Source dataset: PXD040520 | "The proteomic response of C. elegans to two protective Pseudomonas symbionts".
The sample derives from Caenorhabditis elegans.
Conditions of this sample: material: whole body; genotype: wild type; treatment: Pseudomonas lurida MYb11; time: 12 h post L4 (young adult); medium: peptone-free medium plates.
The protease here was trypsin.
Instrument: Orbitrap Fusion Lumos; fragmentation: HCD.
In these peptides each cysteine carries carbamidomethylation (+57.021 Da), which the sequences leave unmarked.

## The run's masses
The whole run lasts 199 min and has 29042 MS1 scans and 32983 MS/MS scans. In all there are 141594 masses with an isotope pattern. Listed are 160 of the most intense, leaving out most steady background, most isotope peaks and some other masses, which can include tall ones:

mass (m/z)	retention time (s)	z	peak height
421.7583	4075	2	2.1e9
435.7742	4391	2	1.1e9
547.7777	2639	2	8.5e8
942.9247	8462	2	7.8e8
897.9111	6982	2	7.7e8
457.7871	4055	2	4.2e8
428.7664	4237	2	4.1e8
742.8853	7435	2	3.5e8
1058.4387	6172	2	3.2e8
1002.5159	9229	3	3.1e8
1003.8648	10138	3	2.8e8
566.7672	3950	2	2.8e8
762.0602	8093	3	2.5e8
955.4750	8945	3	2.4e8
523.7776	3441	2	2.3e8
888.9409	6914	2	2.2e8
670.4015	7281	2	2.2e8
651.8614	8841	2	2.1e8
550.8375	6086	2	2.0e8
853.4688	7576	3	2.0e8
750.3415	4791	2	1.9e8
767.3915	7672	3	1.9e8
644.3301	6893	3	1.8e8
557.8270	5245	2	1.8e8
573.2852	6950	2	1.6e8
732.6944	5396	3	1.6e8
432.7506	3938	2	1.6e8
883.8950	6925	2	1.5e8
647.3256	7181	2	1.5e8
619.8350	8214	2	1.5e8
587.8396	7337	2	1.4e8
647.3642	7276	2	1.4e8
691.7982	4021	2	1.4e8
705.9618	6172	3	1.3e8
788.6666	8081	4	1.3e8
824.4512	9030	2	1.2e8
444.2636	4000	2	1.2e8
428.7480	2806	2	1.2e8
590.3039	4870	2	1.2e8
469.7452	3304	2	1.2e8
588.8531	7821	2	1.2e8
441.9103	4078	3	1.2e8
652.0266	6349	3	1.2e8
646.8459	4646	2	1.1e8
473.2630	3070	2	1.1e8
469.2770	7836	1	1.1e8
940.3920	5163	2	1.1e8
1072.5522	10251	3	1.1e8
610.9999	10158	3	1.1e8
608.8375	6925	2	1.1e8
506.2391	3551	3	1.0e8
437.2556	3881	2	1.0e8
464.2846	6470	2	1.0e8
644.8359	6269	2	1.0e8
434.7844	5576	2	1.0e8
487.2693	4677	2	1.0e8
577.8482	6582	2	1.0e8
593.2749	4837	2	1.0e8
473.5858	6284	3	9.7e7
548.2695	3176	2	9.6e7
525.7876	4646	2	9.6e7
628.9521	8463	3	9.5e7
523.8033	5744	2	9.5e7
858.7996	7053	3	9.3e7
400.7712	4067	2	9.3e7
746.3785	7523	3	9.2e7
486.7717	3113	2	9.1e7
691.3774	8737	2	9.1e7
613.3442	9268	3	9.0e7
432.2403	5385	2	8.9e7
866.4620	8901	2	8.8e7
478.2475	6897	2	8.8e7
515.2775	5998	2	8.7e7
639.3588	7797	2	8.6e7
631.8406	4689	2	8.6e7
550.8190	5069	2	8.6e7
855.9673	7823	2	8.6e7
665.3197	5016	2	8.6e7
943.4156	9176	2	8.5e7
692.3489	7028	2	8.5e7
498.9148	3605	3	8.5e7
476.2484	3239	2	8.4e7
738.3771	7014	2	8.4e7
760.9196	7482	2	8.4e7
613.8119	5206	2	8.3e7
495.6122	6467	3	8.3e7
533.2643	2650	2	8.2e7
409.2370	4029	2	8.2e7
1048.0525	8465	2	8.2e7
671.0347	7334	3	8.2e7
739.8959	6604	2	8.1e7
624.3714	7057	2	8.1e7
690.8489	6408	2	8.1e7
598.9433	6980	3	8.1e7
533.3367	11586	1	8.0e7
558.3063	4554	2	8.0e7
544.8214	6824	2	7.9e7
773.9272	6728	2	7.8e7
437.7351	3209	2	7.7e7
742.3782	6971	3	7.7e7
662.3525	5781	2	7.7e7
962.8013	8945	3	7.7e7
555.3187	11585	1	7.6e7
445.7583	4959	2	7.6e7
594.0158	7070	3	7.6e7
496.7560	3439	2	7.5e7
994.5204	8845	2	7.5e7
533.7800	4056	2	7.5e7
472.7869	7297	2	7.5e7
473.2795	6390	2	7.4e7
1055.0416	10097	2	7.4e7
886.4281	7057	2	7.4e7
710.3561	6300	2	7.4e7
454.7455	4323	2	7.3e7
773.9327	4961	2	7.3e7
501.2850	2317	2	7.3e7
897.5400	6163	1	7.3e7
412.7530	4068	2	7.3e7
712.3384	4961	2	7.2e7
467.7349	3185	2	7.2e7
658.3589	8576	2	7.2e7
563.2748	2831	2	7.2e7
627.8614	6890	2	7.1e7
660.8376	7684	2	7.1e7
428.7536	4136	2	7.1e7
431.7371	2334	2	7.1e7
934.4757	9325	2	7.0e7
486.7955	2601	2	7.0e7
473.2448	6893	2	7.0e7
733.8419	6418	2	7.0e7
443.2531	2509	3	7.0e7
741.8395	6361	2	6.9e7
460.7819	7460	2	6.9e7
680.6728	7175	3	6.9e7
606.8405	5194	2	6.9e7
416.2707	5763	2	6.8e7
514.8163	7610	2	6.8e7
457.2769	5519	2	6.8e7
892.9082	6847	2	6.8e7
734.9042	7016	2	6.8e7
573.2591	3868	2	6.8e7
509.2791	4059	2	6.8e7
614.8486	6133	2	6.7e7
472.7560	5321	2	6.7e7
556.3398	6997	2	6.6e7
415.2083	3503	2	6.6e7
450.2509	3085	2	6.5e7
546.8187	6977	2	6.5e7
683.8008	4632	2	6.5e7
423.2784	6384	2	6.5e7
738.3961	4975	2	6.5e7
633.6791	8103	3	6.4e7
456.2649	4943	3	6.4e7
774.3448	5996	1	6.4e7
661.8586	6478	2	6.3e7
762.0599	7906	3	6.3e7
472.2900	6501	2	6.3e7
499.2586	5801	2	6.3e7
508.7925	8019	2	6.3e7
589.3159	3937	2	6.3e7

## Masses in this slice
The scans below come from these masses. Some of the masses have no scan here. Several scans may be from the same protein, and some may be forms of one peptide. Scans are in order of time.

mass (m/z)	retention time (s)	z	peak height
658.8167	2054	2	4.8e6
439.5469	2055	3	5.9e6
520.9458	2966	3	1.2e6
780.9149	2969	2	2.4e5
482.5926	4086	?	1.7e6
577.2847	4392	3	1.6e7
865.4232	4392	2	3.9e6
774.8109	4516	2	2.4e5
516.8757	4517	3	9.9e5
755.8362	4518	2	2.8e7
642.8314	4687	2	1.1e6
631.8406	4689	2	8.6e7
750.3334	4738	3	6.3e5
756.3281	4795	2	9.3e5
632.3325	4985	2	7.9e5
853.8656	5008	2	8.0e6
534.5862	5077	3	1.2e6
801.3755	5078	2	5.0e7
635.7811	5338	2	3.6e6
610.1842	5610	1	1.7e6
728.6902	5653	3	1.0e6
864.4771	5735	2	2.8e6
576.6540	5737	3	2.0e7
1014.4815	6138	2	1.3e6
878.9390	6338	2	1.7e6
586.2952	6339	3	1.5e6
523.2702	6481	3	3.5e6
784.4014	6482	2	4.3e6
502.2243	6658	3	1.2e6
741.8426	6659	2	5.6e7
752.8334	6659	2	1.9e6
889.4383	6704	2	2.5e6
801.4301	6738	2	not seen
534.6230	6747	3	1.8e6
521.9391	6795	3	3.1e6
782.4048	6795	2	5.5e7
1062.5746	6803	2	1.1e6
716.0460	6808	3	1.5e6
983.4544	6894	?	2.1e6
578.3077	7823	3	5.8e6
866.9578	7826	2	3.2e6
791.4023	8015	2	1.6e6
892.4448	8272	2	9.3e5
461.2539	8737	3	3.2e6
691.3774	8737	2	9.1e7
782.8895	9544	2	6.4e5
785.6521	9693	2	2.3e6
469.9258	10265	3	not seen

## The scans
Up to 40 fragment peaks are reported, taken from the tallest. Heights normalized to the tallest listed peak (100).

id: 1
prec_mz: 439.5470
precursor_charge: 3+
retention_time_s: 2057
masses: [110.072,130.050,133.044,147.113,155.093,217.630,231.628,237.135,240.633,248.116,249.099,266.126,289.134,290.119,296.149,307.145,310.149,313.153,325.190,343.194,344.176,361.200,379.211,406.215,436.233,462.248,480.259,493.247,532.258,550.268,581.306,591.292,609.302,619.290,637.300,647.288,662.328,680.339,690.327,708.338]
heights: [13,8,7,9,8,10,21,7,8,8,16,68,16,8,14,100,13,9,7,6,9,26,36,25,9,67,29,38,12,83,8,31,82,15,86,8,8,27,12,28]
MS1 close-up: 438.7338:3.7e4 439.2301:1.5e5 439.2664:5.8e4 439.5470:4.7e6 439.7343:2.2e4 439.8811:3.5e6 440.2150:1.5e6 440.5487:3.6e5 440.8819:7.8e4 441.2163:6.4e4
Peptide call: HQLTEASGSVCK (0.99)
Source protein: Vitellogenin-2 (vit-2, P05690)
Labelled peaks: y2 = 307.145; y6 = 637.300; y5 = 550.268; b5 = 609.302; b2 = 266.126; b4-H2O = 462.248; y4 = 493.247; b3 = 379.211; b5-H2O = 591.292; b4 = 480.259; y7 = 708.338; b6 = 680.339; b3-H2O = 361.200; y3 = 406.215; b4-H2O++ = 231.628; b2-NH3 = 249.099; y2-H2O = 289.134; y6-H2O = 619.290; b5-H2O++ = 296.149; imm(H) = 110.072; y6-H2O++ = 310.149; y7-H2O = 690.327; y5-H2O = 532.258; y1 = 147.113; b4++ = 240.633; y2-NH3 = 290.119; b6-H2O = 662.328; a5 = 581.306; b2-H2O = 248.116; imm(C(cam)) = 133.044

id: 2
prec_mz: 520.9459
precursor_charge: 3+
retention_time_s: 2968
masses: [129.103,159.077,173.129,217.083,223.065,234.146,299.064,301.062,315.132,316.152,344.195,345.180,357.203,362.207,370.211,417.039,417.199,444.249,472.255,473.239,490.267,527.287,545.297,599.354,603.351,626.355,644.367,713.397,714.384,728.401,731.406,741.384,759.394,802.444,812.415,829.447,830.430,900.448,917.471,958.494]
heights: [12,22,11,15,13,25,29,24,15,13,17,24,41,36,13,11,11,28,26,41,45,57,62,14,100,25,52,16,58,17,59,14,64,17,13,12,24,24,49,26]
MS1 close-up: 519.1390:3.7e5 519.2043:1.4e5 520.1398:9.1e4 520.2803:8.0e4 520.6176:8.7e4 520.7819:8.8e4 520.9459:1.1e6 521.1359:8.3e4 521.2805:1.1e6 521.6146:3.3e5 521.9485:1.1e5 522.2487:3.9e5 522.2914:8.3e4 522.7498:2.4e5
Peptide call: KSEVTVN(+0.98)AQLQQSK (0.99)
Source protein: Vitellogenin-2 (vit-2, P05690) (or a close relative)
Labelled peaks: y5 = 603.351; b7 = 759.394; b5 = 545.297; y6 = 731.406; y6-NH3 = 714.384; b5-H2O = 527.287; b6 = 644.367; y8 = 917.471; y4 = 490.267; y6-H2O++ = 357.203; y4-NH3 = 473.239; y3 = 362.207; b4 = 444.249; y4-H2O = 472.255; b9 = 958.494; y2 = 234.146; b6-H2O = 626.355; b8 = 830.430; y8-NH3 = 900.448; b3 = 345.180; y7 = 802.444; y3-H2O = 344.195; y6-H2O = 713.397; internal N(+0.98)AQ = 315.132; internal SE = 217.083; b7-H2O = 741.384; internal QLQ = 370.211; internal SEV = 316.152; b8-H2O = 812.415; y1-H2O = 129.103; internal SEVT = 417.199

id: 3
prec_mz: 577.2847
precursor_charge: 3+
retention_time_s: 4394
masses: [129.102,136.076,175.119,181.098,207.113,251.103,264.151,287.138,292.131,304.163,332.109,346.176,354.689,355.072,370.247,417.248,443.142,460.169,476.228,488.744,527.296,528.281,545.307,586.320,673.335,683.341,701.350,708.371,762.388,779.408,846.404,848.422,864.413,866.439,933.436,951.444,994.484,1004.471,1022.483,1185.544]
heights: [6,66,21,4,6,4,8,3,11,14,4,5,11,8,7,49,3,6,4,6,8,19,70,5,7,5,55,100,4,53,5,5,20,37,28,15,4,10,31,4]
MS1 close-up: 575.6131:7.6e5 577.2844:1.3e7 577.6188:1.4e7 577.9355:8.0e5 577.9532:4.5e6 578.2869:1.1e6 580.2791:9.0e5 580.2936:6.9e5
Peptide call: KIQSEDYSAYQIER (0.99)
Source protein: Vitellogenin-2 (vit-2, P05690)
Labelled peaks: y5 = 708.371; y4 = 545.307; imm(Y) = 136.076; b6 = 701.350; y6 = 779.408; y3 = 417.248; y7 = 866.439; b9 = 1022.483; b8-H2O = 933.436; y1 = 175.119; b7 = 864.413; y4-NH3 = 528.281; b8 = 951.444; y2 = 304.163; y5++ = 354.689; internal YQ = 292.131; b9-H2O = 1004.471; y4-H2O = 527.296; y4-H2O++ = 264.151; b3 = 370.247; internal QSED = 460.169; b6-H2O = 683.341; b7-H2O = 846.404; b5 = 586.320; y5-NH3++ = 346.176; internal SED = 332.109; b10 = 1185.544; internal YS = 251.103; y6-NH3 = 762.388; a9 = 994.484; b8++ = 476.228; y2-NH3 = 287.138

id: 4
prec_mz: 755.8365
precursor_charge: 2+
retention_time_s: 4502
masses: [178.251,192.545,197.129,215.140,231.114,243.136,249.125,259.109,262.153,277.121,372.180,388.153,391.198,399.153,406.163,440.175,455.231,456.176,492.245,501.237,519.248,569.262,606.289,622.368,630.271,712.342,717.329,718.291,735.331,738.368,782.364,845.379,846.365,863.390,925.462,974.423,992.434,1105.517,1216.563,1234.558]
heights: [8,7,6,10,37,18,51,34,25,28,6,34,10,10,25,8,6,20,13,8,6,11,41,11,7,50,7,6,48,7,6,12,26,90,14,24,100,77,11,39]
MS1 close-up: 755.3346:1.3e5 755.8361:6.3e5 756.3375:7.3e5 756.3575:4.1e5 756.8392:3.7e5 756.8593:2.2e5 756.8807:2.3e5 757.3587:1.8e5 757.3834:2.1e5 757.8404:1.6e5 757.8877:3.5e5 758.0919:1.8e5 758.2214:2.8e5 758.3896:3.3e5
Peptide call: EFELEQENTESR (0.99)
Source protein: Vitellogenin-2 (vit-2, P05690) (or a close relative)
Labelled peaks: y8 = 992.434; y7 = 863.390; y9 = 1105.517; a2 = 249.125; y6 = 735.331; y5 = 606.289; y10 = 1234.558; b2-H2O = 259.109; b3-H2O = 388.153; b2 = 277.121; y7-NH3 = 846.365; y2 = 262.153; b3 = 406.163; y8-H2O = 974.423; internal EL = 243.136; y4 = 492.245; y7-H2O = 845.379; y3 = 391.198; internal EL-CO = 215.140; b4-H2O = 501.237; b4 = 519.248; internal ELE = 372.180

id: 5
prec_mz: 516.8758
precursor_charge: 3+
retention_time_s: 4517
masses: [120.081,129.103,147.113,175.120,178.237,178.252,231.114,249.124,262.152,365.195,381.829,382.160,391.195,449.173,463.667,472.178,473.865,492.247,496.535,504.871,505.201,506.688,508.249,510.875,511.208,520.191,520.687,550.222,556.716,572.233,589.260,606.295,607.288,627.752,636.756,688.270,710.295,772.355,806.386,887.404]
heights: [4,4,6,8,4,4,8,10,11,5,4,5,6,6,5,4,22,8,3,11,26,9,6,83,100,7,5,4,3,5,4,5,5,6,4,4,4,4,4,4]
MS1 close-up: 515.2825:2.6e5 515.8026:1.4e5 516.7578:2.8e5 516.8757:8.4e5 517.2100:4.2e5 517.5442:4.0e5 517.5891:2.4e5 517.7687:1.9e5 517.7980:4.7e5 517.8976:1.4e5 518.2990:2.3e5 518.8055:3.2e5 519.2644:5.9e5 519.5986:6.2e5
Relative to scan 4, the neutral mass is about 37.95 Da heavier. The peaks in common include that scan's y2, y3, y4 and y5.
Peptide call: EFELEQENTESR plus a calcium ion in place of two protons (+37.947 Da), site not determined (0.90)
Source protein: Vitellogenin-2 (vit-2, P05690) (or a close relative)
Labelled peaks: prec-NH3+++ = 511.208; prec-H2O+++ = 510.875; y11+++ = 473.865; y2 = 262.152; a2 = 249.124; y8-H2O++ = 506.688; y4 = 492.247; y1 = 175.120; y3 = 391.195; y10-H2O++ = 627.752; y9++ = 572.233; y9+++ iso1 = 382.160; y5 = 606.295; y9+++ = 381.829; y10++ = 636.756; imm(F) = 120.081; y11++ = 710.295; y5-NH3 = 589.260

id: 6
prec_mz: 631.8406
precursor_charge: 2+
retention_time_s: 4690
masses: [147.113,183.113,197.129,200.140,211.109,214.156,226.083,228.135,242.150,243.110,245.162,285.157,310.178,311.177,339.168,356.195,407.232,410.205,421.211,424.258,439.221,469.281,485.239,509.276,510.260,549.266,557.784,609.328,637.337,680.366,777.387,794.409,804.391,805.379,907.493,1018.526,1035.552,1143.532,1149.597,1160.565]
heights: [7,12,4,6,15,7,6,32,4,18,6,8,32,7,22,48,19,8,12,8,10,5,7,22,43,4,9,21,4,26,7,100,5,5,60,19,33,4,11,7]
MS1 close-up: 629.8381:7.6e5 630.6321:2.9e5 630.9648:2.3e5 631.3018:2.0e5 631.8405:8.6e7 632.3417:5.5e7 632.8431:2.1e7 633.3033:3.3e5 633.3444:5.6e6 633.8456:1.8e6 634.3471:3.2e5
Peptide call: LNQINAVAEYK (0.99)
Source protein: Vitellogenin-2 (vit-2, P05690) (or a close relative)
Labelled peaks: y7 = 794.409; y8 = 907.493; b3 = 356.195; y4 = 510.260; y9 = 1035.552; y2 = 310.178; b2 = 228.135; y6 = 680.366; b3-NH3 = 339.168; y9-H2O++ = 509.276; y5 = 609.328; y9-NH3 = 1018.526; internal NQ = 243.110; b2-NH3 = 211.109; y3-H2O = 421.211; y10 = 1149.597; y3 = 439.221; internal NAV = 285.157; internal QI-CO = 214.156; y7-NH3 = 777.387; y1 = 147.113; a2 = 200.140; b4 = 469.281; internal QI = 242.150; b6-NH3 = 637.337

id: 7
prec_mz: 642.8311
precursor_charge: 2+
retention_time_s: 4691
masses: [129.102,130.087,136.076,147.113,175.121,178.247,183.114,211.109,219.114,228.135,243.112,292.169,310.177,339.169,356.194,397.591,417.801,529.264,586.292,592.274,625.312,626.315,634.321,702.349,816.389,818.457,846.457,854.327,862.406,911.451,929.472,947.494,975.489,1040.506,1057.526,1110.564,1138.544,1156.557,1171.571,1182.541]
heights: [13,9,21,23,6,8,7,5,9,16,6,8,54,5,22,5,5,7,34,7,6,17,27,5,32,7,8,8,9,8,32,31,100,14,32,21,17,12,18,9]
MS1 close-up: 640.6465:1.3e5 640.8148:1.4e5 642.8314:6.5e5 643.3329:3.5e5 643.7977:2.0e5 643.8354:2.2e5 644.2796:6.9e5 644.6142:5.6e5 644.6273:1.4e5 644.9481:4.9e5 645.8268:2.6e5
Against scan 6, this peptide measures about 21.98 Da heavier. The peaks in common include that scan's b2, b3, y1 and y2. Shifted by that mass: that scan's y6 to 702.349, y7 to 816.389, y8 to 929.472, y9 to 1057.526, y10 to 1171.571.
Peptide call: LNQINAVAEYK + a sodium ion in place of a proton (+21.982 Da) (site open) (0.90)
Source protein: Vitellogenin-2 (vit-2, P05690) (or a close relative)
Labelled peaks: b9 = 975.489; y2 = 310.177; y10++ = 586.292; y9 = 1057.526; y7 = 816.389; y8 = 929.472; a9 = 947.494; prec-NH3++ = 634.321; y1 = 147.113; b3 = 356.194; imm(Y) = 136.076; a10 = 1110.564; y10 = 1171.571; b10 = 1138.544; b2 = 228.135; y9-NH3 = 1040.506; y1-H2O = 129.102; y1-NH3 = 130.087; y2-H2O = 292.169; y9++ = 529.264; internal NQ = 243.112; y6 = 702.349; b3-NH3 = 339.169; b2-NH3 = 211.109

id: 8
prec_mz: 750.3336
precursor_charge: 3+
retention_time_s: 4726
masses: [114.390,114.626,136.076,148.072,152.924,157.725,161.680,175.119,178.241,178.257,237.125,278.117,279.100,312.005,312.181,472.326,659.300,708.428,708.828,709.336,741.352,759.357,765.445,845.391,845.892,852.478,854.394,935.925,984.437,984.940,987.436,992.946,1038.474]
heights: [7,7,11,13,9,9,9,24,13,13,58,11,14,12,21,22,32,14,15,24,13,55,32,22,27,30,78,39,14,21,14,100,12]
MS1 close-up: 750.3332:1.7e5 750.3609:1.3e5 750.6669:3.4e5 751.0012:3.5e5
Peptide call: TYNYW(+3.99)TVSSRPENNENDR (0.40)
Source protein: Vitellogenin-2 (vit-2, P05690), if the peptide is right
Labelled peaks: y16++ = 992.946; y14++ = 854.394; a2 = 237.125; y13++ = 759.357; y15++ = 935.925; y11++ = 659.300; y14-NH3++ = 845.892; y1 = 175.119; y12++ iso1 = 709.336; y14-H2O++ = 845.391; y16-NH3++ iso1 = 984.940; y12++ = 708.828; y16-NH3++ = 984.437; y8 = 987.436; imm(Y) = 136.076; internal YN = 278.117

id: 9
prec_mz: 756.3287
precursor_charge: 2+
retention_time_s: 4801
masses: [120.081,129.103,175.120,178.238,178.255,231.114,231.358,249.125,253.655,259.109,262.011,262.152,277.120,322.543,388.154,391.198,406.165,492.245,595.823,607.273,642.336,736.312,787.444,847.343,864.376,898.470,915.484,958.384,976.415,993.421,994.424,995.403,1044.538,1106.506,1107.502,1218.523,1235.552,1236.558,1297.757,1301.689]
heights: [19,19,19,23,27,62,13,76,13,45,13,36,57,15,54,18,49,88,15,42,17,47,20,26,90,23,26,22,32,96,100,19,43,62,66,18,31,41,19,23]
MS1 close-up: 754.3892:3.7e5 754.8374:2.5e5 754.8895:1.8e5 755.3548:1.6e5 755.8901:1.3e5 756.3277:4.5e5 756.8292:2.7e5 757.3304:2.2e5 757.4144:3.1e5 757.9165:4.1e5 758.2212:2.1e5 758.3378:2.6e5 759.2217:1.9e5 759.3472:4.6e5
Against scan 4, this peptide measures about 0.98 Da heavier. Recurring here: scan 4's b2, b3, y2, y3 and y4. Moved by the same mass: scan 4's y5 to 607.273, y6 to 736.312, y7 to 864.376, y8 to 993.421, y9 to 1106.506.
Peptide call: EFELEQEN(+0.98)TESR (0.99)
Source protein: Vitellogenin-2 (vit-2, P05690) (or a close relative)
Labelled peaks: y8 iso1 = 994.424; y8 = 993.421; y7 = 864.376; y4 = 492.245; a2 = 249.125; y9 iso1 = 1107.502; y9 = 1106.506; b2 = 277.120; b3-H2O = 388.154; b3 = 406.165; y6 = 736.312; b2-H2O = 259.109; y5 = 607.273; y10 iso1 = 1236.558; y2 = 262.152; y10 = 1235.552; y7-NH3 = 847.343; y1 = 175.120; imm(F) = 120.081; y3 = 391.198; y10-NH3 = 1218.523

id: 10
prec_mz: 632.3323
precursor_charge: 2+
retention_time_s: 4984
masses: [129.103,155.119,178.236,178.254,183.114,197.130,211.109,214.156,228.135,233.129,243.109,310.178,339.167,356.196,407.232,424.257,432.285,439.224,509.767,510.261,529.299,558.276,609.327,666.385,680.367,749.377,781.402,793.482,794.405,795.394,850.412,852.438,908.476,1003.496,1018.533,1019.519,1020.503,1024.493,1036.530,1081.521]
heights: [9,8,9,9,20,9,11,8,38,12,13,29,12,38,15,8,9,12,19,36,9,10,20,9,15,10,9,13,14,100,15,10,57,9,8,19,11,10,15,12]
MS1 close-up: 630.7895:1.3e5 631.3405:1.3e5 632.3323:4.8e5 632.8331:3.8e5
Compared with scan 6, this peptide measures about 0.98 Da heavier. Shared peaks include that scan's b2, b3, y2, y3, y4, y5 and y6. Shifted by that mass: that scan's y7 to 795.394, y8 to 908.476, y9 to 1036.530.
Peptide call: LNQIN(+0.98)AVAEYK (0.98)
Source protein: Vitellogenin-2 (vit-2, P05690) (or a close relative)
Labelled peaks: y7 = 795.394; y8 = 908.476; b2 = 228.135; b3 = 356.196; y4 = 510.261; y2 = 310.178; y5 = 609.327; y9-H2O++ = 509.767; y9-NH3 = 1019.519; y9 = 1036.530; y6 = 680.367; internal NQ = 243.109; b3-NH3 = 339.167; y3 = 439.224; b2-NH3 = 211.109; y1-H2O = 129.103; y9-H2O = 1018.533

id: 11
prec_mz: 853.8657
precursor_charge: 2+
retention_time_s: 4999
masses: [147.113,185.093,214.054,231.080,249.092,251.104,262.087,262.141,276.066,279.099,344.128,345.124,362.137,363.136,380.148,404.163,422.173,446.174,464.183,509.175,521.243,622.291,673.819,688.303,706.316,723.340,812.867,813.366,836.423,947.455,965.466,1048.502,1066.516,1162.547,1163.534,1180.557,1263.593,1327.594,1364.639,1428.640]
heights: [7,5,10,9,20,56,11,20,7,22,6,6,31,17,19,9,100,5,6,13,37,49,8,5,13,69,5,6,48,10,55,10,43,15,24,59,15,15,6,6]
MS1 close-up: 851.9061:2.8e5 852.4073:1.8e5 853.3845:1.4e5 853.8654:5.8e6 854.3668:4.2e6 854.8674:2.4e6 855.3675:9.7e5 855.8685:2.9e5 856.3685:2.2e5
Peptide call: DYTM(+15.99)NTELTTVCDK (0.99)
Source protein: Vitellogenin-2 (vit-2, P05690)
Labelled peaks: y3 = 422.173; y6 = 723.340; y10 = 1180.557; a2 = 251.104; y8 = 965.466; y5 = 622.291; y7 = 836.423; y9 = 1066.516; y4 = 521.243; b3-H2O = 362.137; y10-NH3 = 1163.534; b2 = 279.099; y2 = 262.141; internal TM(+15.99) = 249.092; b3 = 380.148; internal TM(+15.99)N = 363.136; y11 = 1327.594; y10-H2O = 1162.547; y11-CH4SO = 1263.593; b4-H2O = 509.175; y6-NH3 = 706.316; internal M(+15.99)N = 262.087; y8-H2O = 947.455; y9-H2O = 1048.502; y3-H2O = 404.163; internal TM(+15.99)-H2O = 231.080; internal CD = 276.066; y1 = 147.113; y12 = 1428.640; internal TM(+15.99)NT = 464.183; internal TM(+15.99)N-H2O = 345.124; y12-CH4SO = 1364.639

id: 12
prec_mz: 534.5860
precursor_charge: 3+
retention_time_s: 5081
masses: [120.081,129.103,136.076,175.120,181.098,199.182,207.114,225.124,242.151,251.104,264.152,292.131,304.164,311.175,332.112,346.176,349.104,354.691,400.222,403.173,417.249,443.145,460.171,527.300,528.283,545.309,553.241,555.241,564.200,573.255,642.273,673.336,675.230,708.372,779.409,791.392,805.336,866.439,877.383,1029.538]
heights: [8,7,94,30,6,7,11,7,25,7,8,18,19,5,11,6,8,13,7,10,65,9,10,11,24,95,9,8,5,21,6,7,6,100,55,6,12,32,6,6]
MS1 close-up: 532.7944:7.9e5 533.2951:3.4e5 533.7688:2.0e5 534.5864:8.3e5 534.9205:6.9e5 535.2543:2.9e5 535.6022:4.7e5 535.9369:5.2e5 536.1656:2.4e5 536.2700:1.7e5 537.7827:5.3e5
Compared with scan 3, this peptide measures about 128.10 Da lighter. Shared peaks include that scan's y1, y2, y3, y4, y5, y5++, y6 and y7. Shifted by that mass: scan 3's b3 to 242.151 (b2 here), b6 to 573.255 (b5 here).
Peptide call: IQSEDYSAYQIER (0.99)
Source protein: Vitellogenin-2 (vit-2, P05690)
Labelled peaks: y5 = 708.372; y4 = 545.309; imm(Y) = 136.076; y3 = 417.249; y6 = 779.409; y7 = 866.439; y1 = 175.120; b2 = 242.151; y4-NH3 = 528.283; b5 = 573.255; y2 = 304.164; internal YQ = 292.131; y5++ = 354.691; b7-H2O = 805.336; internal SED = 332.112; y4-H2O = 527.300; internal QSED = 460.171; y4-H2O++ = 264.152; b5-H2O = 555.241; b2-NH3 = 225.124; y3-NH3 = 400.222; internal YS = 251.104; y5-NH3++ = 346.176; b3-H2O = 311.175

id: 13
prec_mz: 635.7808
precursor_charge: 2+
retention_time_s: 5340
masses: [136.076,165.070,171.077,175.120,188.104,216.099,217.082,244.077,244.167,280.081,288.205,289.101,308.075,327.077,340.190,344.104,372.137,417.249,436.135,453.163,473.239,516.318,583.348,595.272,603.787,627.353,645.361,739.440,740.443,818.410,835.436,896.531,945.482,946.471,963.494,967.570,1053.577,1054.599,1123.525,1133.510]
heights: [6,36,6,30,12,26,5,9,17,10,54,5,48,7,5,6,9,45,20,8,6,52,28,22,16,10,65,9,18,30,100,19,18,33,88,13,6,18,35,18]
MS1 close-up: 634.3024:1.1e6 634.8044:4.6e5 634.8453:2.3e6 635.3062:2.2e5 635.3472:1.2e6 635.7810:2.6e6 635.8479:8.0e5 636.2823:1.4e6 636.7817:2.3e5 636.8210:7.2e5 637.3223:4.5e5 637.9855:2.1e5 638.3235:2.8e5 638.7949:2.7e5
Peptide call: M(+15.99)CQW(+3.99)EVEIR (0.90)
Source protein: Vitellogenin-2 (vit-2, P05690) (or a close relative)
Labelled peaks: y6 = 835.436; y7 = 963.494; y5 = 645.361; y2 = 288.205; y4 = 516.318; b2 = 308.075; y3 = 417.249; y8 = 1123.525; y7-NH3 = 946.471; y1 = 175.120; y6-NH3 = 818.410; b3 = 436.135; y7-H2O = 945.482; prec-CH4SO++ = 603.787; a2 = 280.081; y5-H2O = 627.353; b3-CH4SO = 372.137; b2-CH4SO = 244.077; internal CQ = 289.101

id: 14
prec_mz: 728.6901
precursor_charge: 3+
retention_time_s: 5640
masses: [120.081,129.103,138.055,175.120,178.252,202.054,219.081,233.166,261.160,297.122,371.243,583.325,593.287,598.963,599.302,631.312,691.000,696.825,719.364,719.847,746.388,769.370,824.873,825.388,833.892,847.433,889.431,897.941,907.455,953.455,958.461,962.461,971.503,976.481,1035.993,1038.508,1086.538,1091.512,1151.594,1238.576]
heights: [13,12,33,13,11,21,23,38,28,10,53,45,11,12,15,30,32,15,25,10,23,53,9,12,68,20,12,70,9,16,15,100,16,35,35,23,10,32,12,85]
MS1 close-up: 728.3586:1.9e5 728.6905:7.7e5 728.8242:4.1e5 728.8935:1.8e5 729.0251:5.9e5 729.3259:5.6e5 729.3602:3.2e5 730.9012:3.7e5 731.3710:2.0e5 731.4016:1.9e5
Peptide call: IFEKEFELEQENTESRR (0.90)
Source protein: Vitellogenin-2 (vit-2, P05690) (or a close relative)
Labelled peaks: y15++ = 962.461; y14++ = 897.941; y13++ = 833.892; y12++ = 769.370; a2 = 233.166; y16++ = 1035.993; y16+++ = 691.000; y10++ = 631.312; b2 = 261.160; y15-H2O++ = 953.455; y14+++ iso1 = 599.302; imm(F) = 120.081; y1 = 175.120; y14+++ = 598.963; y14-NH3++ = 889.431

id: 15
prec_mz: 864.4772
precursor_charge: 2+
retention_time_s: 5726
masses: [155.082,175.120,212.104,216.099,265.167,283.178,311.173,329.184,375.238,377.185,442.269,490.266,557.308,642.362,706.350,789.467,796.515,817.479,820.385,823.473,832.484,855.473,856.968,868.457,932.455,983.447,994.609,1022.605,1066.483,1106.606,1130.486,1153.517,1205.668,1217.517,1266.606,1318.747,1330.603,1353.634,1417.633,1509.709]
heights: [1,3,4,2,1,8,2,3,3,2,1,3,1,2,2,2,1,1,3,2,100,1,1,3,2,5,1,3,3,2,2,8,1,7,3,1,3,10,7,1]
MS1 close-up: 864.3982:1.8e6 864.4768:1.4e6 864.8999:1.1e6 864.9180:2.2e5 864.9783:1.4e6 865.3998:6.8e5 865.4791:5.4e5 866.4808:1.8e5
Peptide call: SQLLVVRPEM(+15.99)PSSLR (0.90)
Source protein: Vitellogenin-2 (vit-2, P05690) (or a close relative)
Labelled peaks: prec-CH4SO++ = 832.484; y3 = 375.238; b9 = 1022.605; y1 = 175.120; b3 = 329.184; y8-CH4SO = 868.457; b2 = 216.099; b3-H2O = 311.173; y6-CH4SO = 642.362; y8 = 932.455; prec-H2O++ = 855.473; b7 = 796.515; a9 = 994.609; b4 = 442.269
Probably co-isolated: GPGVSLSM(+15.99)YNTDDSIR, charge 2, m/z 864.40; its peaks: b2 = 155.082; b3 = 212.104; y4 = 490.266; y7 = 820.385; y8 = 983.447; y9 = 1130.486; y10 = 1217.517; y11 = 1330.603; y12 = 1417.633

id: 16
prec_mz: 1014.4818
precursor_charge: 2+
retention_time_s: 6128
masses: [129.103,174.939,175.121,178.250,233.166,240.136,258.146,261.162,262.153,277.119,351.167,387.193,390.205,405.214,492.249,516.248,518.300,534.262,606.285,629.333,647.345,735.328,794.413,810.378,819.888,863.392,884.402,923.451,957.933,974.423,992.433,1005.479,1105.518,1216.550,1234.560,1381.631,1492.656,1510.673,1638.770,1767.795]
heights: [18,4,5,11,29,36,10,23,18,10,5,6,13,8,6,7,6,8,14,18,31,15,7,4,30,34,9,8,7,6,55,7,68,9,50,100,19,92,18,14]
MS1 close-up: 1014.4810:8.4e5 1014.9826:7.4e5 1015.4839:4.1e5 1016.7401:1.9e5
Compared with scan 14, this peptide measures about 156.10 Da lighter. Shared peaks include scan 14's b2 and y1. Shifted by that mass, divided by the ion's charge: that scan's y14++ to 819.888 (y13++ here), y15++ to 884.402 (y14++ here), y16++ to 957.933 (y15++ here).
Peptide call: IFEKEFELEQENTESR (0.99)
Source protein: Vitellogenin-2 (vit-2, P05690) (or a close relative)
Labelled peaks: y11 = 1381.631; y12 = 1510.673; y9 = 1105.518; y8 = 992.433; y10 = 1234.560; internal EK-H2O = 240.136; y7 = 863.392; b5 = 647.345; y13++ = 819.888; a2 = 233.166; b2 = 261.162; y12-H2O = 1492.656; y2 = 262.153; b5-H2O = 629.333; y13 = 1638.770; y6 = 735.328; y14 = 1767.795; y5 = 606.285; b3 = 390.205; internal FE = 277.119; internal EK = 258.146; y10-H2O = 1216.550; y14++ = 884.402; b7 = 923.451; internal FEKE = 534.262; internal FEK = 405.214; prec-H2O++ = 1005.479; b6 = 794.413; y15++ = 957.933; y8-H2O = 974.423; b4 = 518.300; y4 = 492.249; y1 = 175.121; b13-H2O++ = 810.378

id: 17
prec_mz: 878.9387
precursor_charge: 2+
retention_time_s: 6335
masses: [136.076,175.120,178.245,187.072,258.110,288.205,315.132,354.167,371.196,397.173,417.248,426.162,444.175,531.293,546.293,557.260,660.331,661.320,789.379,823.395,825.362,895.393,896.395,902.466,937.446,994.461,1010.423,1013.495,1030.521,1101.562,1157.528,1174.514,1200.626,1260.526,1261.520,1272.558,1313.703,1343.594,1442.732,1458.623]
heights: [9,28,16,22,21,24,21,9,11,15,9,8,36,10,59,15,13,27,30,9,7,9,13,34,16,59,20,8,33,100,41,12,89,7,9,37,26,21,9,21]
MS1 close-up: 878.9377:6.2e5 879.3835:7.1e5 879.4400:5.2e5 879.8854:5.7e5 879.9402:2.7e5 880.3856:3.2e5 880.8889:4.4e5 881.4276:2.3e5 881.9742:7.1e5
Peptide call: GEQEIVAQLQN(+0.98)EEIR (0.98)
Source protein: Vitellogenin-2 (vit-2, P05690) (or a close relative)
Labelled peaks: y9 = 1101.562; y10 = 1200.626; y4 = 546.293; b4 = 444.175; y7 = 902.466; y8 = 1030.521; y6 = 789.379; y1 = 175.120; y5 = 661.320; y11 = 1313.703; y2 = 288.205; b2 = 187.072; internal EQ = 258.110; b3 = 315.132; b5 = 557.260; internal QEI = 371.196; y3 = 417.248; y8-NH3 = 1013.495; b4-H2O = 426.162

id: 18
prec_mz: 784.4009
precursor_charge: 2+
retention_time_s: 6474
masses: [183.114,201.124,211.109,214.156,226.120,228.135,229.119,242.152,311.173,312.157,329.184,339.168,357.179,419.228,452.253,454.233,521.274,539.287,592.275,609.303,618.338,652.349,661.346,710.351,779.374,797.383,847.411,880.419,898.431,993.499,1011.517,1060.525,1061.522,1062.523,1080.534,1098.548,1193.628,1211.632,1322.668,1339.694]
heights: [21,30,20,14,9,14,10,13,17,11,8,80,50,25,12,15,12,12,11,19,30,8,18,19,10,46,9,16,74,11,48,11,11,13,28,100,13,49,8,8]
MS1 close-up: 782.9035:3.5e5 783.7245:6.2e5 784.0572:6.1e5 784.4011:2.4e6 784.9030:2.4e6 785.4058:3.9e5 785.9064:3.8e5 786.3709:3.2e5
Peptide call: EVQLSLTSTW(+3.99)GSQK (0.90)
Source protein: Vitellogenin-2 (vit-2, P05690) (or a close relative)
Labelled peaks: y10 = 1098.548; b3-H2O = 339.168; y8 = 898.431; b3 = 357.179; y11 = 1211.632; y9 = 1011.517; y7 = 797.383; a2 = 201.124; y10-H2O = 1080.534; y4 = 419.228; b2-H2O = 211.109; y5 = 609.303; y6 = 710.351; y12-H2O++ = 661.346; y8-H2O = 880.419; internal QL-CO = 214.156; internal VQ = 228.135; internal QL = 242.152; y11-H2O = 1193.628; b5-H2O = 539.287; b4-H2O = 452.253; y5-NH3 = 592.275; y9-H2O = 993.499; b2 = 229.119; y7-H2O = 779.374; y12 = 1339.694; y12-NH3 = 1322.668; a3 = 329.184

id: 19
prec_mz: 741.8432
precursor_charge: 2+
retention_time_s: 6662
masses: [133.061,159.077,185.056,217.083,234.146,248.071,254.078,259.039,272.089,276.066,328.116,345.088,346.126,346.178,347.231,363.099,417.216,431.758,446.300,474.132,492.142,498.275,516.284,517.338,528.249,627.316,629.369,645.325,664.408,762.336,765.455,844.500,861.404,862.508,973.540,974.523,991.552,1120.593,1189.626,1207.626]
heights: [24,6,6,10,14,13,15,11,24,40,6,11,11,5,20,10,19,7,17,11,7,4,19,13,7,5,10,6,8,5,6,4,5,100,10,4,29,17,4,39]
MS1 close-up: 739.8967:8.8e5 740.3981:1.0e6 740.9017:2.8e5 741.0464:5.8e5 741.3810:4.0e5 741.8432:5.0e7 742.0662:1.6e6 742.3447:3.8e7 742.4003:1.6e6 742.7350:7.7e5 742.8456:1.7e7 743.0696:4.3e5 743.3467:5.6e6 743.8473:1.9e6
Peptide call: DCSEEPTFAVLSK (0.99)
Source protein: Vitellogenin-2 (vit-2, P05690) (or a close relative)
Labelled peaks: y8 = 862.508; b2 = 276.066; y11 = 1207.626; y9 = 991.552; y3 = 347.231; internal PTFA = 417.216; internal PTFAV = 516.284; y10 = 1120.593; y4 = 446.300; y2 = 234.146; a2 = 248.071; y5 = 517.338; b3-H2O = 345.088; internal SEE = 346.126; b4-H2O = 474.132; internal SE = 217.083; y9-H2O = 973.540; b3 = 363.099; internal PTFAVL = 629.369; y6 = 664.408; b4 = 492.142; y8++ = 431.758; internal SEE-H2O = 328.116; y7 = 765.455; internal PTF = 346.178; y9-NH3 = 974.523; y11-H2O = 1189.626; y8-H2O = 844.500

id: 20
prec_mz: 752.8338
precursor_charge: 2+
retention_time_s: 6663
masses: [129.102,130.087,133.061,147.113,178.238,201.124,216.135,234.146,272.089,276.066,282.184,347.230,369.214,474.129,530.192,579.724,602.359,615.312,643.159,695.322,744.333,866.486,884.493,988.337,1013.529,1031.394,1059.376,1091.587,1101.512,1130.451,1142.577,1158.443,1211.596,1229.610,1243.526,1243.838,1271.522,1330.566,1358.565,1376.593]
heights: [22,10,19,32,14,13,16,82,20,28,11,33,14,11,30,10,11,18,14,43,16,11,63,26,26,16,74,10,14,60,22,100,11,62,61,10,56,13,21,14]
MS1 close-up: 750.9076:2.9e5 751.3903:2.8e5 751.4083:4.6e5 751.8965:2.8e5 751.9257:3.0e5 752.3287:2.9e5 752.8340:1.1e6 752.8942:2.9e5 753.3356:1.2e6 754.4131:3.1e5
Relative to scan 19, this peptide measures about 21.98 Da heavier. Shared peaks include scan 19's b2, y2 and y3. Shifted by that mass: that scan's y9 to 1013.529, y10 to 1142.577, y11 to 1229.610.
Peptide call: DCSEEPTFAVLSK with a sodium ion in place of a proton (+21.982 Da); the site is not settled (0.90)
Source protein: Vitellogenin-2 (vit-2, P05690) (or a close relative)
Labelled peaks: b10 = 1158.443; y2 = 234.146; b9 = 1059.376; y11 = 1229.610; a11 = 1243.526; a10 = 1130.451; b11 = 1271.522; y12++ = 695.322; y3 = 347.230; y1 = 147.113; b2 = 276.066; y9 = 1013.529; b8 = 988.337; y10 = 1142.577; y1-H2O = 129.102; b12 = 1358.565; y11++ = 615.312; y2-H2O = 216.135; a12 = 1330.566; internal LS = 201.124; y11-H2O = 1211.596; b4-H2O = 474.129; y1-NH3 = 130.087

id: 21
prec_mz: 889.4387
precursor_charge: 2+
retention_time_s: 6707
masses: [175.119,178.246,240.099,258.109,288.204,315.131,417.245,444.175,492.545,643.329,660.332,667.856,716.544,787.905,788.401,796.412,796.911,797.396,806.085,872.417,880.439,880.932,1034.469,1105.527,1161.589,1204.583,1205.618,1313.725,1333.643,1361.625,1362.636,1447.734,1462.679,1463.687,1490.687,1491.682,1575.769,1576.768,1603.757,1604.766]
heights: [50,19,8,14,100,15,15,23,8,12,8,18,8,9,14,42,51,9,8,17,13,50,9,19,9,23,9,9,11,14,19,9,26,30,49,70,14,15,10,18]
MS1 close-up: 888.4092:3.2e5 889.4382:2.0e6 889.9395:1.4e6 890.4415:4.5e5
Peptide call: unidentified

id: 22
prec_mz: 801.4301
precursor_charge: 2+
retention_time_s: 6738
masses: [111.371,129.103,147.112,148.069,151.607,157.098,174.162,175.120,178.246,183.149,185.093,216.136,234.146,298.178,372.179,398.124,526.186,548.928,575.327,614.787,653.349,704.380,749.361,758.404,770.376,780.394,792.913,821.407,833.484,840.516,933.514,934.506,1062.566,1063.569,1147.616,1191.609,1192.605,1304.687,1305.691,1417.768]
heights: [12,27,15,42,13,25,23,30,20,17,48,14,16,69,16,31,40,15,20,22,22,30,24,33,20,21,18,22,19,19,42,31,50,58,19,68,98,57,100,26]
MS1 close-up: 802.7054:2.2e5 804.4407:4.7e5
Peptide call: SPILEETKEWTLR (0.99)
Source protein: Vitellogenin-2 (vit-2, P05690) (or a close relative)
Labelled peaks: y9 iso1 = 1192.605; b3 = 298.178; y9 = 1191.609; y8 iso1 = 1063.569; y10 = 1304.687; y8 = 1062.566; b2 = 185.093; y7 = 933.514; y1 = 175.120; y5 = 704.380; y11 = 1417.768; a2 = 157.098; y4 = 575.327; prec-NH3++ = 792.913; internal LEE = 372.179

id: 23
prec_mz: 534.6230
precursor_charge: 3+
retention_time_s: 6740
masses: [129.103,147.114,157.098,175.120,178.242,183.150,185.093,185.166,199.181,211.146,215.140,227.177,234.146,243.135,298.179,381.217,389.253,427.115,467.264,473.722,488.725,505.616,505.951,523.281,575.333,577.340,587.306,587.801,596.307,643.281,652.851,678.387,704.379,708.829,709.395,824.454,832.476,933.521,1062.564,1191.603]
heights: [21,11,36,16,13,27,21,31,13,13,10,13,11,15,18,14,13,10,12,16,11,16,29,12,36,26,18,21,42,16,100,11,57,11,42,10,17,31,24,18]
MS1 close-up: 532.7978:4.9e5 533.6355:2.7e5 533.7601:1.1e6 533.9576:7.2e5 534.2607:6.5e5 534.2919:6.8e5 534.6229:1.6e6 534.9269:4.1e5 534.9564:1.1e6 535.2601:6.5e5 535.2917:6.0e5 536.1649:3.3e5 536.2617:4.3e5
The same neutral mass as scan 22, at another charge and at about the same time. The peaks in common include that scan's b2, b3, y1, y4, y5, y7, y8 and y9.
Peptide call: SPILEETKEWTLR (0.99)
Source protein: Vitellogenin-2 (vit-2, P05690) (or a close relative)
Labelled peaks: y10++ = 652.851; y5 = 704.379; y11++ = 709.395; y9++ = 596.307; y4 = 575.333; a2 = 157.098; y7 = 933.521; y12+++ iso1 = 505.951; internal PI-CO = 183.150; y8 = 1062.564; b2 = 185.093; y9-H2O++ = 587.306; b3 = 298.179; y9 = 1191.603; y6 = 832.476; y1 = 175.120; y12+++ = 505.616; internal LE = 243.135; internal PI = 211.146; internal IL = 227.177; internal IL-CO = 199.181; y3 = 389.253; y7++ = 467.264; internal TL = 215.140

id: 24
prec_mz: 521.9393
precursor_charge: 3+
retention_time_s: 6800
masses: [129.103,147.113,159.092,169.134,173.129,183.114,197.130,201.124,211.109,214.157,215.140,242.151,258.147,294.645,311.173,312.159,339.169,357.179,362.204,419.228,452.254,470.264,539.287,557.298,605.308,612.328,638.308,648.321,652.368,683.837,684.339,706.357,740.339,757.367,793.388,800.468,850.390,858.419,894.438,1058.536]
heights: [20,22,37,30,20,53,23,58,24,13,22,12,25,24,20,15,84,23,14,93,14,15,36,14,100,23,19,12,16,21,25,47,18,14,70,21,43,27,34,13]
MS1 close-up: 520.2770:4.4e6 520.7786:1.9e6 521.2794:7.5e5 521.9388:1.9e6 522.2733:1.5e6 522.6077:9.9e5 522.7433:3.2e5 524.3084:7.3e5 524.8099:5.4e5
Against scan 18, the neutral mass is about 3.99 Da lighter. The peaks in common include that scan's b3 and y4. Moved by the same mass: scan 18's y5 to 605.308, y6 to 706.357, y7 to 793.388, y8 to 894.438.
Peptide call: EVQLSLTSTWGSQK (0.99)
Source protein: Vitellogenin-2 (vit-2, P05690) (or a close relative)
Labelled peaks: y5 = 605.308; y4 = 419.228; b3-H2O = 339.169; y7 = 793.388; a2 = 201.124; y6 = 706.357; imm(W) = 159.092; b5-H2O = 539.287; y8 = 894.438; y2-NH3 = 258.147; b2-H2O = 211.109; y5-NH3++ = 294.645; internal LT-H2O = 197.130; b3 = 357.179; y1 = 147.113; internal LT = 215.140; y1-H2O = 129.103; b6-H2O = 652.368; b4 = 470.264; b5 = 557.298; y3 = 362.204; b4-H2O = 452.254; internal QL-CO = 214.157; internal QL = 242.151

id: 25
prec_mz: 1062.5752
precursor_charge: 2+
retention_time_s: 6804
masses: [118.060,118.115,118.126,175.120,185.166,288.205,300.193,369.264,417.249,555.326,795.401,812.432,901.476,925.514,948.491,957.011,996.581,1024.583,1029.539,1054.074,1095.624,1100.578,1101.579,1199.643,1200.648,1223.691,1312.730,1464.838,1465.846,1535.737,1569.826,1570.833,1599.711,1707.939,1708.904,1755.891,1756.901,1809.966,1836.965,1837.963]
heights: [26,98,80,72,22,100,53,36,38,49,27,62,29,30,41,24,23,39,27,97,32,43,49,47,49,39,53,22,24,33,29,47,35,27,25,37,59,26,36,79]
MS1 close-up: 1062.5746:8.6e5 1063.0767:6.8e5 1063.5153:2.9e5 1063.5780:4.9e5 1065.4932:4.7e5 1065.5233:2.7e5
Against scan 17, the neutral mass is about 367.27 Da heavier. Shared peaks include scan 17's y1, y2 and y3.
Peptide call: VIRGEQEIVAQLQNEEIR (0.99)
Source protein: Vitellogenin-2 (vit-2, P05690) (or a close relative)
Labelled peaks: y2 = 288.205; prec-NH3++ = 1054.074; y1 = 175.120; b7 = 812.432; y15 iso1 = 1756.901; y11 = 1312.730; b5 = 555.326; y9 iso1 = 1101.579; y10 iso1 = 1200.648; y10 = 1199.643; y13 iso1 = 1570.833; y9 = 1100.578; b11 = 1223.691; b9 = 1024.583; y3 = 417.249; y15 = 1755.891; b3 = 369.264; b16 = 1836.965; b10 = 1095.624; b8 = 925.514; y13 = 1569.826; y7 = 901.476; b7-NH3 = 795.401; y8 = 1029.539; b13 iso1 = 1465.846; a2 = 185.166; b13 = 1464.838

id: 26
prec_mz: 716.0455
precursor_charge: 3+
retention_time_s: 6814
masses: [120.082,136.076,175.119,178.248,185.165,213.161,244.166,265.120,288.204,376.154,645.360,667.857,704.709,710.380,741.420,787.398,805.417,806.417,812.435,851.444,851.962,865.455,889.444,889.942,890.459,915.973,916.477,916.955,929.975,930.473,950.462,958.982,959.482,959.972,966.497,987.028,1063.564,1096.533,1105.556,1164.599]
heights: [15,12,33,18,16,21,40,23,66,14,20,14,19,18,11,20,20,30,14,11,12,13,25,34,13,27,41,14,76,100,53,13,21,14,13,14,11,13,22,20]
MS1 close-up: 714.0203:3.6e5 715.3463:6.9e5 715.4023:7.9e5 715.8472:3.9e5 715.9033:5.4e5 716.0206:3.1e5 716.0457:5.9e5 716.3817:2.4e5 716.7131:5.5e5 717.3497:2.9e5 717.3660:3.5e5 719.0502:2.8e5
Peptide call: no peptide assigned

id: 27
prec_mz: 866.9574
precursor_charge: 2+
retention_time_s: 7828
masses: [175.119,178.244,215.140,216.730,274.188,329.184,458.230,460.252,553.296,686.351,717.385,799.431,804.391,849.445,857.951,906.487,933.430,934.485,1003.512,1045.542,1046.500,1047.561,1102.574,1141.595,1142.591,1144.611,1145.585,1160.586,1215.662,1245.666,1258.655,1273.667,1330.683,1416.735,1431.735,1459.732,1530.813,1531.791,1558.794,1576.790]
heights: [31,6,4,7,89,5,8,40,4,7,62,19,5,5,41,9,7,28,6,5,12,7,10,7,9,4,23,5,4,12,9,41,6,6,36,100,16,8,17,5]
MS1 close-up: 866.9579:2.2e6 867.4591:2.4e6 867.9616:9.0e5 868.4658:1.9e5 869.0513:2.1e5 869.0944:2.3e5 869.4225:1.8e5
Peptide call: LGESAIVIELPEGEVR, carrying a sodium ion in place of a proton (+21.982 Da) at an undetermined site (0.90)
Source protein: Vitellogenin-2 (vit-2, P05690)
Labelled peaks: b14 = 1459.732; y2 = 274.188; y13++ = 717.385; prec-H2O++ = 857.951; b12 = 1273.667; y4 = 460.252; a14 = 1431.735; y1 = 175.119; b9 = 934.485; y10-NH3 = 1145.585; y7 = 799.431; b15 = 1558.794; a15 = 1530.813; a12 = 1245.666; y11-NH3 = 1258.655; a9 = 906.487; b5 = 458.230; y8-NH3 = 933.430; b10 = 1047.561; y6 = 686.351; y13-NH3 = 1416.735; b13 = 1330.683; b6-H2O = 553.296

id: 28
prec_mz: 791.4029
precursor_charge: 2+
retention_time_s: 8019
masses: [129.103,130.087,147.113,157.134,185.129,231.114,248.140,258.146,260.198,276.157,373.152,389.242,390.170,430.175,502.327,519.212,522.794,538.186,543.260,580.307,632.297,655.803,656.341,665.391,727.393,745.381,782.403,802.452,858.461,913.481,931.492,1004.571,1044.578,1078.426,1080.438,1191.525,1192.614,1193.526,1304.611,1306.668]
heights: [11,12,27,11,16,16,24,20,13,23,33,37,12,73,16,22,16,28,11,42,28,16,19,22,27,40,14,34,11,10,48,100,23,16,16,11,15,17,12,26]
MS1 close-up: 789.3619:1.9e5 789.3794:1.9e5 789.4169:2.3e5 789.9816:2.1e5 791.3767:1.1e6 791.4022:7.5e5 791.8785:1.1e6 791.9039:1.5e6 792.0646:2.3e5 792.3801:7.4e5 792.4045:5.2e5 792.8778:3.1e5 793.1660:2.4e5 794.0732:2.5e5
Peptide call: QFNGMPEYELLIK (0.90)
Source protein: Vitellogenin-2 (vit-2, P05690)
Labelled peaks: y8 = 1004.571; b4-NH3 = 430.175; internal PEYELL = 745.381; b3-NH3 = 373.152; internal PEYEL = 632.297; y1 = 147.113; y11 = 1306.668; a2 = 248.140; internal PEYE = 519.212; b9-H2O = 1078.426; y10 = 1192.614; prec-H2O++ = 782.403; y2 = 260.198; b3 = 390.170; b11-H2O = 1304.611; y1-NH3 = 130.087; b10-H2O = 1191.525; y1-H2O = 129.103

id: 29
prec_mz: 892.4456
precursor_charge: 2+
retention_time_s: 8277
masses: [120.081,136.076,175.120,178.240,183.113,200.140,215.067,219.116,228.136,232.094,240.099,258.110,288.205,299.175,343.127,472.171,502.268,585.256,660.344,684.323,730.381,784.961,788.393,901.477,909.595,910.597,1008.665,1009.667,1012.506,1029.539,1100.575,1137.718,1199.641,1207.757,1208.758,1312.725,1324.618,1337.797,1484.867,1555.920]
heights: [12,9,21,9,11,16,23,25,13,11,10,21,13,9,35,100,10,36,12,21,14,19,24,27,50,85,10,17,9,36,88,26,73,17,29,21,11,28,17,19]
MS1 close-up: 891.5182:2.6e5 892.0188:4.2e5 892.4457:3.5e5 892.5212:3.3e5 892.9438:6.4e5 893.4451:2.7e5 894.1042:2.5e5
Relative to scan 25, this peptide measures about 340.26 Da lighter. The peaks in common include scan 25's y1, y2, y7, y8, y9, y10 and y11. Shifted by that mass: scan 25's b5 to 215.067 (b2 here), b7 to 472.171 (b4 here), b8 to 585.256 (b5 here), b9 to 684.323 (b6 here).
Peptide call: (+27.99)-GEQEIVAQLQNEEIR (0.90)
Source protein: Vitellogenin-2 (vit-2, P05690) (or a close relative)
Labelled peaks: b4 = 472.171; y9 = 1100.575; y10 = 1199.641; b5 = 585.256; y8 = 1029.539; b3 = 343.127; y7 = 901.477; y6 = 788.393; b2 = 215.067; b6 = 684.323; y11 = 1312.725; y1 = 175.120; internal EQ = 258.110; y2 = 288.205; internal EQ-H2O = 240.099; internal VAQ = 299.175; y8-NH3 = 1012.506

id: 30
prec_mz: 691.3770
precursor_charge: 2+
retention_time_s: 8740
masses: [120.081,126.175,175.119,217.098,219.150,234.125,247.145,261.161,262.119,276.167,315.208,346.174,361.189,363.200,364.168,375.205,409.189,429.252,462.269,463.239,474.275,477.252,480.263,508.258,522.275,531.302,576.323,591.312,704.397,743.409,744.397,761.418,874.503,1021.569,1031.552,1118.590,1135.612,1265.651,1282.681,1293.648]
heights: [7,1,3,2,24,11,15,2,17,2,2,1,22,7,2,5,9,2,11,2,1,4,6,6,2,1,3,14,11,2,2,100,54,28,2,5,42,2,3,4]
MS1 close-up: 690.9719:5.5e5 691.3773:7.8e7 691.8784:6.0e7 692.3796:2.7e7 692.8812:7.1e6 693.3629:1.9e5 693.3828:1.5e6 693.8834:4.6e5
Peptide call: VFNFLGLEVSTR (0.99)
Source protein: Vitellogenin-2 (vit-2, P05690) (or a close relative)
Labelled peaks: y7 = 761.418; y8 = 874.503; y10 = 1135.612; y9 = 1021.569; a2 = 219.150; b3 = 361.189; internal FN = 262.119; b2 = 247.145; y5 = 591.312; internal FN-CO = 234.125; y6 = 704.397; y4 = 462.269; internal FNF = 409.189; y3 = 363.200; imm(F) = 120.081; a4 = 480.263; b4 = 508.258; internal NFL = 375.205; y10-NH3 = 1118.590; y11 = 1282.681; y1 = 175.119; y7-H2O = 743.409; y11-NH3 = 1265.651; y2 = 276.167; internal FNFL = 522.275; y7-NH3 = 744.397; internal FL = 261.161; y3-NH3 = 346.174

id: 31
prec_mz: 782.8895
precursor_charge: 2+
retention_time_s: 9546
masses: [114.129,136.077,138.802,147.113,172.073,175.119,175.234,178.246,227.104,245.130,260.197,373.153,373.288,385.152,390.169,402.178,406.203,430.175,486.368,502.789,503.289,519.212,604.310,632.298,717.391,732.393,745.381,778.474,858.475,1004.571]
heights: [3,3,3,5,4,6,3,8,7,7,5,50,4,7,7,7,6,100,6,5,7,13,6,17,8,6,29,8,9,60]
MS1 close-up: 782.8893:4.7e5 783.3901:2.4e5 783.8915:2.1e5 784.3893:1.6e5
Against scan 28, the neutral mass is about 17.03 Da lighter. Shared peaks include scan 28's y1, y2 and y8. Shifted by that mass: that scan's b3 to 373.153.
Peptide call: (-17.03)-QFNGMPEYELLIK (0.99)
Source protein: Vitellogenin-2 (vit-2, P05690)
Labelled peaks: b4 = 430.175; y8 = 1004.571; b3 = 373.153; internal PEYELL = 745.381; internal PEYEL = 632.298; internal PEYE = 519.212; y6 = 778.474; internal PEY = 390.169; internal PE = 227.104; a4 = 402.178; y4 = 486.368; y1 = 147.113; y2 = 260.197; y8++ = 502.789; internal NG = 172.073; imm(Y) = 136.077

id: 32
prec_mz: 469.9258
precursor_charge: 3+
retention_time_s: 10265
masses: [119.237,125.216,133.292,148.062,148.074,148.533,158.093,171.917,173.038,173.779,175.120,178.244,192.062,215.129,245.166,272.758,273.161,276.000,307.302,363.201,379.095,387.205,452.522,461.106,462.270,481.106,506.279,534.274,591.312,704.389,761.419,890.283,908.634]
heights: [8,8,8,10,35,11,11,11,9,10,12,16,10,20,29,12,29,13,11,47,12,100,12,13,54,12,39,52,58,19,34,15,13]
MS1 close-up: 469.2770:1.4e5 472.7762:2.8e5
Relative to scan 30, this peptide measures about 26.02 Da heavier. Recurring here: that scan's y1, y3, y4, y5 and y7. Shifted by that mass: scan 30's b2 to 273.161, b3 to 387.205, b4 to 534.274.
Peptide call: (+26.02)-VFNFLGLEVSTR (0.90)
Source protein: Vitellogenin-2 (vit-2, P05690) (or a close relative)
Labelled peaks: b3 = 387.205; y5 = 591.312; y4 = 462.270; b4 = 534.274; y3 = 363.201; a4 = 506.279; y7 = 761.419; a2 = 245.166; b2 = 273.161; prec++ = 704.389; y1 = 175.120; y1-NH3 = 158.093

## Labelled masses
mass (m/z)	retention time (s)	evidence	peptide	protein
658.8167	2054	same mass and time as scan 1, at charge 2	HQLTEASGSVCK	vit-2
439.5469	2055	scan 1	HQLTEASGSVCK	vit-2
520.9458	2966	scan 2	KSEVTVN(+0.98)AQLQQSK	vit-2 (or a close relative)
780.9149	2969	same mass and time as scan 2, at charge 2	KSEVTVN(+0.98)AQLQQSK	vit-2 (or a close relative)
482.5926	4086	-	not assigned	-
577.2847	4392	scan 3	KIQSEDYSAYQIER	vit-2
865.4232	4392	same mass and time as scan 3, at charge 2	KIQSEDYSAYQIER	vit-2
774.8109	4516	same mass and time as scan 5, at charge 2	EFELEQENTESR with a calcium ion in place of two protons (+37.947 Da) (unlocalised)	vit-2 (or a close relative)
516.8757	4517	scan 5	EFELEQENTESR with a calcium ion in place of two protons (+37.947 Da) (unlocalised)	vit-2 (or a close relative)
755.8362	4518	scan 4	EFELEQENTESR	vit-2 (or a close relative)
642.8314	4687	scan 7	LNQINAVAEYK with a sodium ion in place of a proton (+21.982 Da); the site is not settled	vit-2 (or a close relative)
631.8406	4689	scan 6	LNQINAVAEYK	vit-2 (or a close relative)
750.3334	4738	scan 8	TYNYW(+3.99)TVSSRPENNENDR (only a guess)	vit-2, if the peptide is right
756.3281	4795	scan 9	EFELEQEN(+0.98)TESR	vit-2 (or a close relative)
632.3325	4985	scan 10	LNQIN(+0.98)AVAEYK	vit-2 (or a close relative)
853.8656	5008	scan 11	DYTM(+15.99)NTELTTVCDK	vit-2
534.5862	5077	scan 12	IQSEDYSAYQIER	vit-2
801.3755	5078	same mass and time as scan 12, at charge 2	IQSEDYSAYQIER	vit-2
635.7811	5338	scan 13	M(+15.99)CQW(+3.99)EVEIR	vit-2 (or a close relative)
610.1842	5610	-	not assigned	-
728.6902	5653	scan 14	IFEKEFELEQENTESRR	vit-2 (or a close relative)
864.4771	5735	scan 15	SQLLVVRPEM(+15.99)PSSLR	vit-2 (or a close relative)
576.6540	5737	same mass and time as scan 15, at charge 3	SQLLVVRPEM(+15.99)PSSLR	vit-2 (or a close relative)
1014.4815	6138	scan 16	IFEKEFELEQENTESR	vit-2 (or a close relative)
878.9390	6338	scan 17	GEQEIVAQLQN(+0.98)EEIR	vit-2 (or a close relative)
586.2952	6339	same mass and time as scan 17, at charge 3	GEQEIVAQLQN(+0.98)EEIR	vit-2 (or a close relative)
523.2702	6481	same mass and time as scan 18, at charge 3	EVQLSLTSTW(+3.99)GSQK	vit-2 (or a close relative)
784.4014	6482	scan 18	EVQLSLTSTW(+3.99)GSQK	vit-2 (or a close relative)
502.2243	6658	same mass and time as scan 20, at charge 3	DCSEEPTFAVLSK, carrying a sodium ion in place of a proton (+21.982 Da) at an undetermined site	vit-2 (or a close relative)
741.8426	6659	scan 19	DCSEEPTFAVLSK	vit-2 (or a close relative)
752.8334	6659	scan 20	DCSEEPTFAVLSK, carrying a sodium ion in place of a proton (+21.982 Da) at an undetermined site	vit-2 (or a close relative)
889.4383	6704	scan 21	not assigned	-
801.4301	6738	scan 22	SPILEETKEWTLR	vit-2 (or a close relative)
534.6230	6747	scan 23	SPILEETKEWTLR	vit-2 (or a close relative)
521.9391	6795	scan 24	EVQLSLTSTWGSQK	vit-2 (or a close relative)
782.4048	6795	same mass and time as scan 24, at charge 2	EVQLSLTSTWGSQK	vit-2 (or a close relative)
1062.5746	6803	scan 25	VIRGEQEIVAQLQNEEIR	vit-2 (or a close relative)
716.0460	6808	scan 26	not assigned	-
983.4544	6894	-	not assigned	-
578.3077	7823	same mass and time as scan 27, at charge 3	LGESAIVIELPEGEVR with a sodium ion in place of a proton (+21.982 Da) (unlocalised)	vit-2
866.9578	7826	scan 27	LGESAIVIELPEGEVR and a sodium ion in place of a proton (+21.982 Da), position not fixed by the fragments	vit-2
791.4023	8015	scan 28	QFNGMPEYELLIK	vit-2
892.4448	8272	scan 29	(+27.99)-GEQEIVAQLQNEEIR	vit-2 (or a close relative)
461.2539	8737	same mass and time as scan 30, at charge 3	VFNFLGLEVSTR	vit-2 (or a close relative)
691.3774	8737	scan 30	VFNFLGLEVSTR	vit-2 (or a close relative)
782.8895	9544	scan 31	(-17.03)-QFNGMPEYELLIK	vit-2
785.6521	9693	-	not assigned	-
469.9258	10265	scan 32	(+26.02)-VFNFLGLEVSTR	vit-2 (or a close relative)

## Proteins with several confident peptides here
- Scans 1, 2, 3, 4, 5, 6, 7, 9, 10, 11, 12, 13, 14, 15, 16, 17, 18, 19, 20, 22, 23, 24, 25, 27, 28, 29, 30, 31 and 32: 19 peptides of Vitellogenin-2 (vit-2, P05690). These scans cover residues 979-990, 1044-1060, 1089-1102, 1106-1114, 1116-1143, 1152-1179, 1191-1203, 1207-1217, 1300-1311, 1339-1351, 1364-1381 and 1388-1417 of its 1613 residues. 13 of the peptides could also come from a close relative. Scan 8 may belong here too.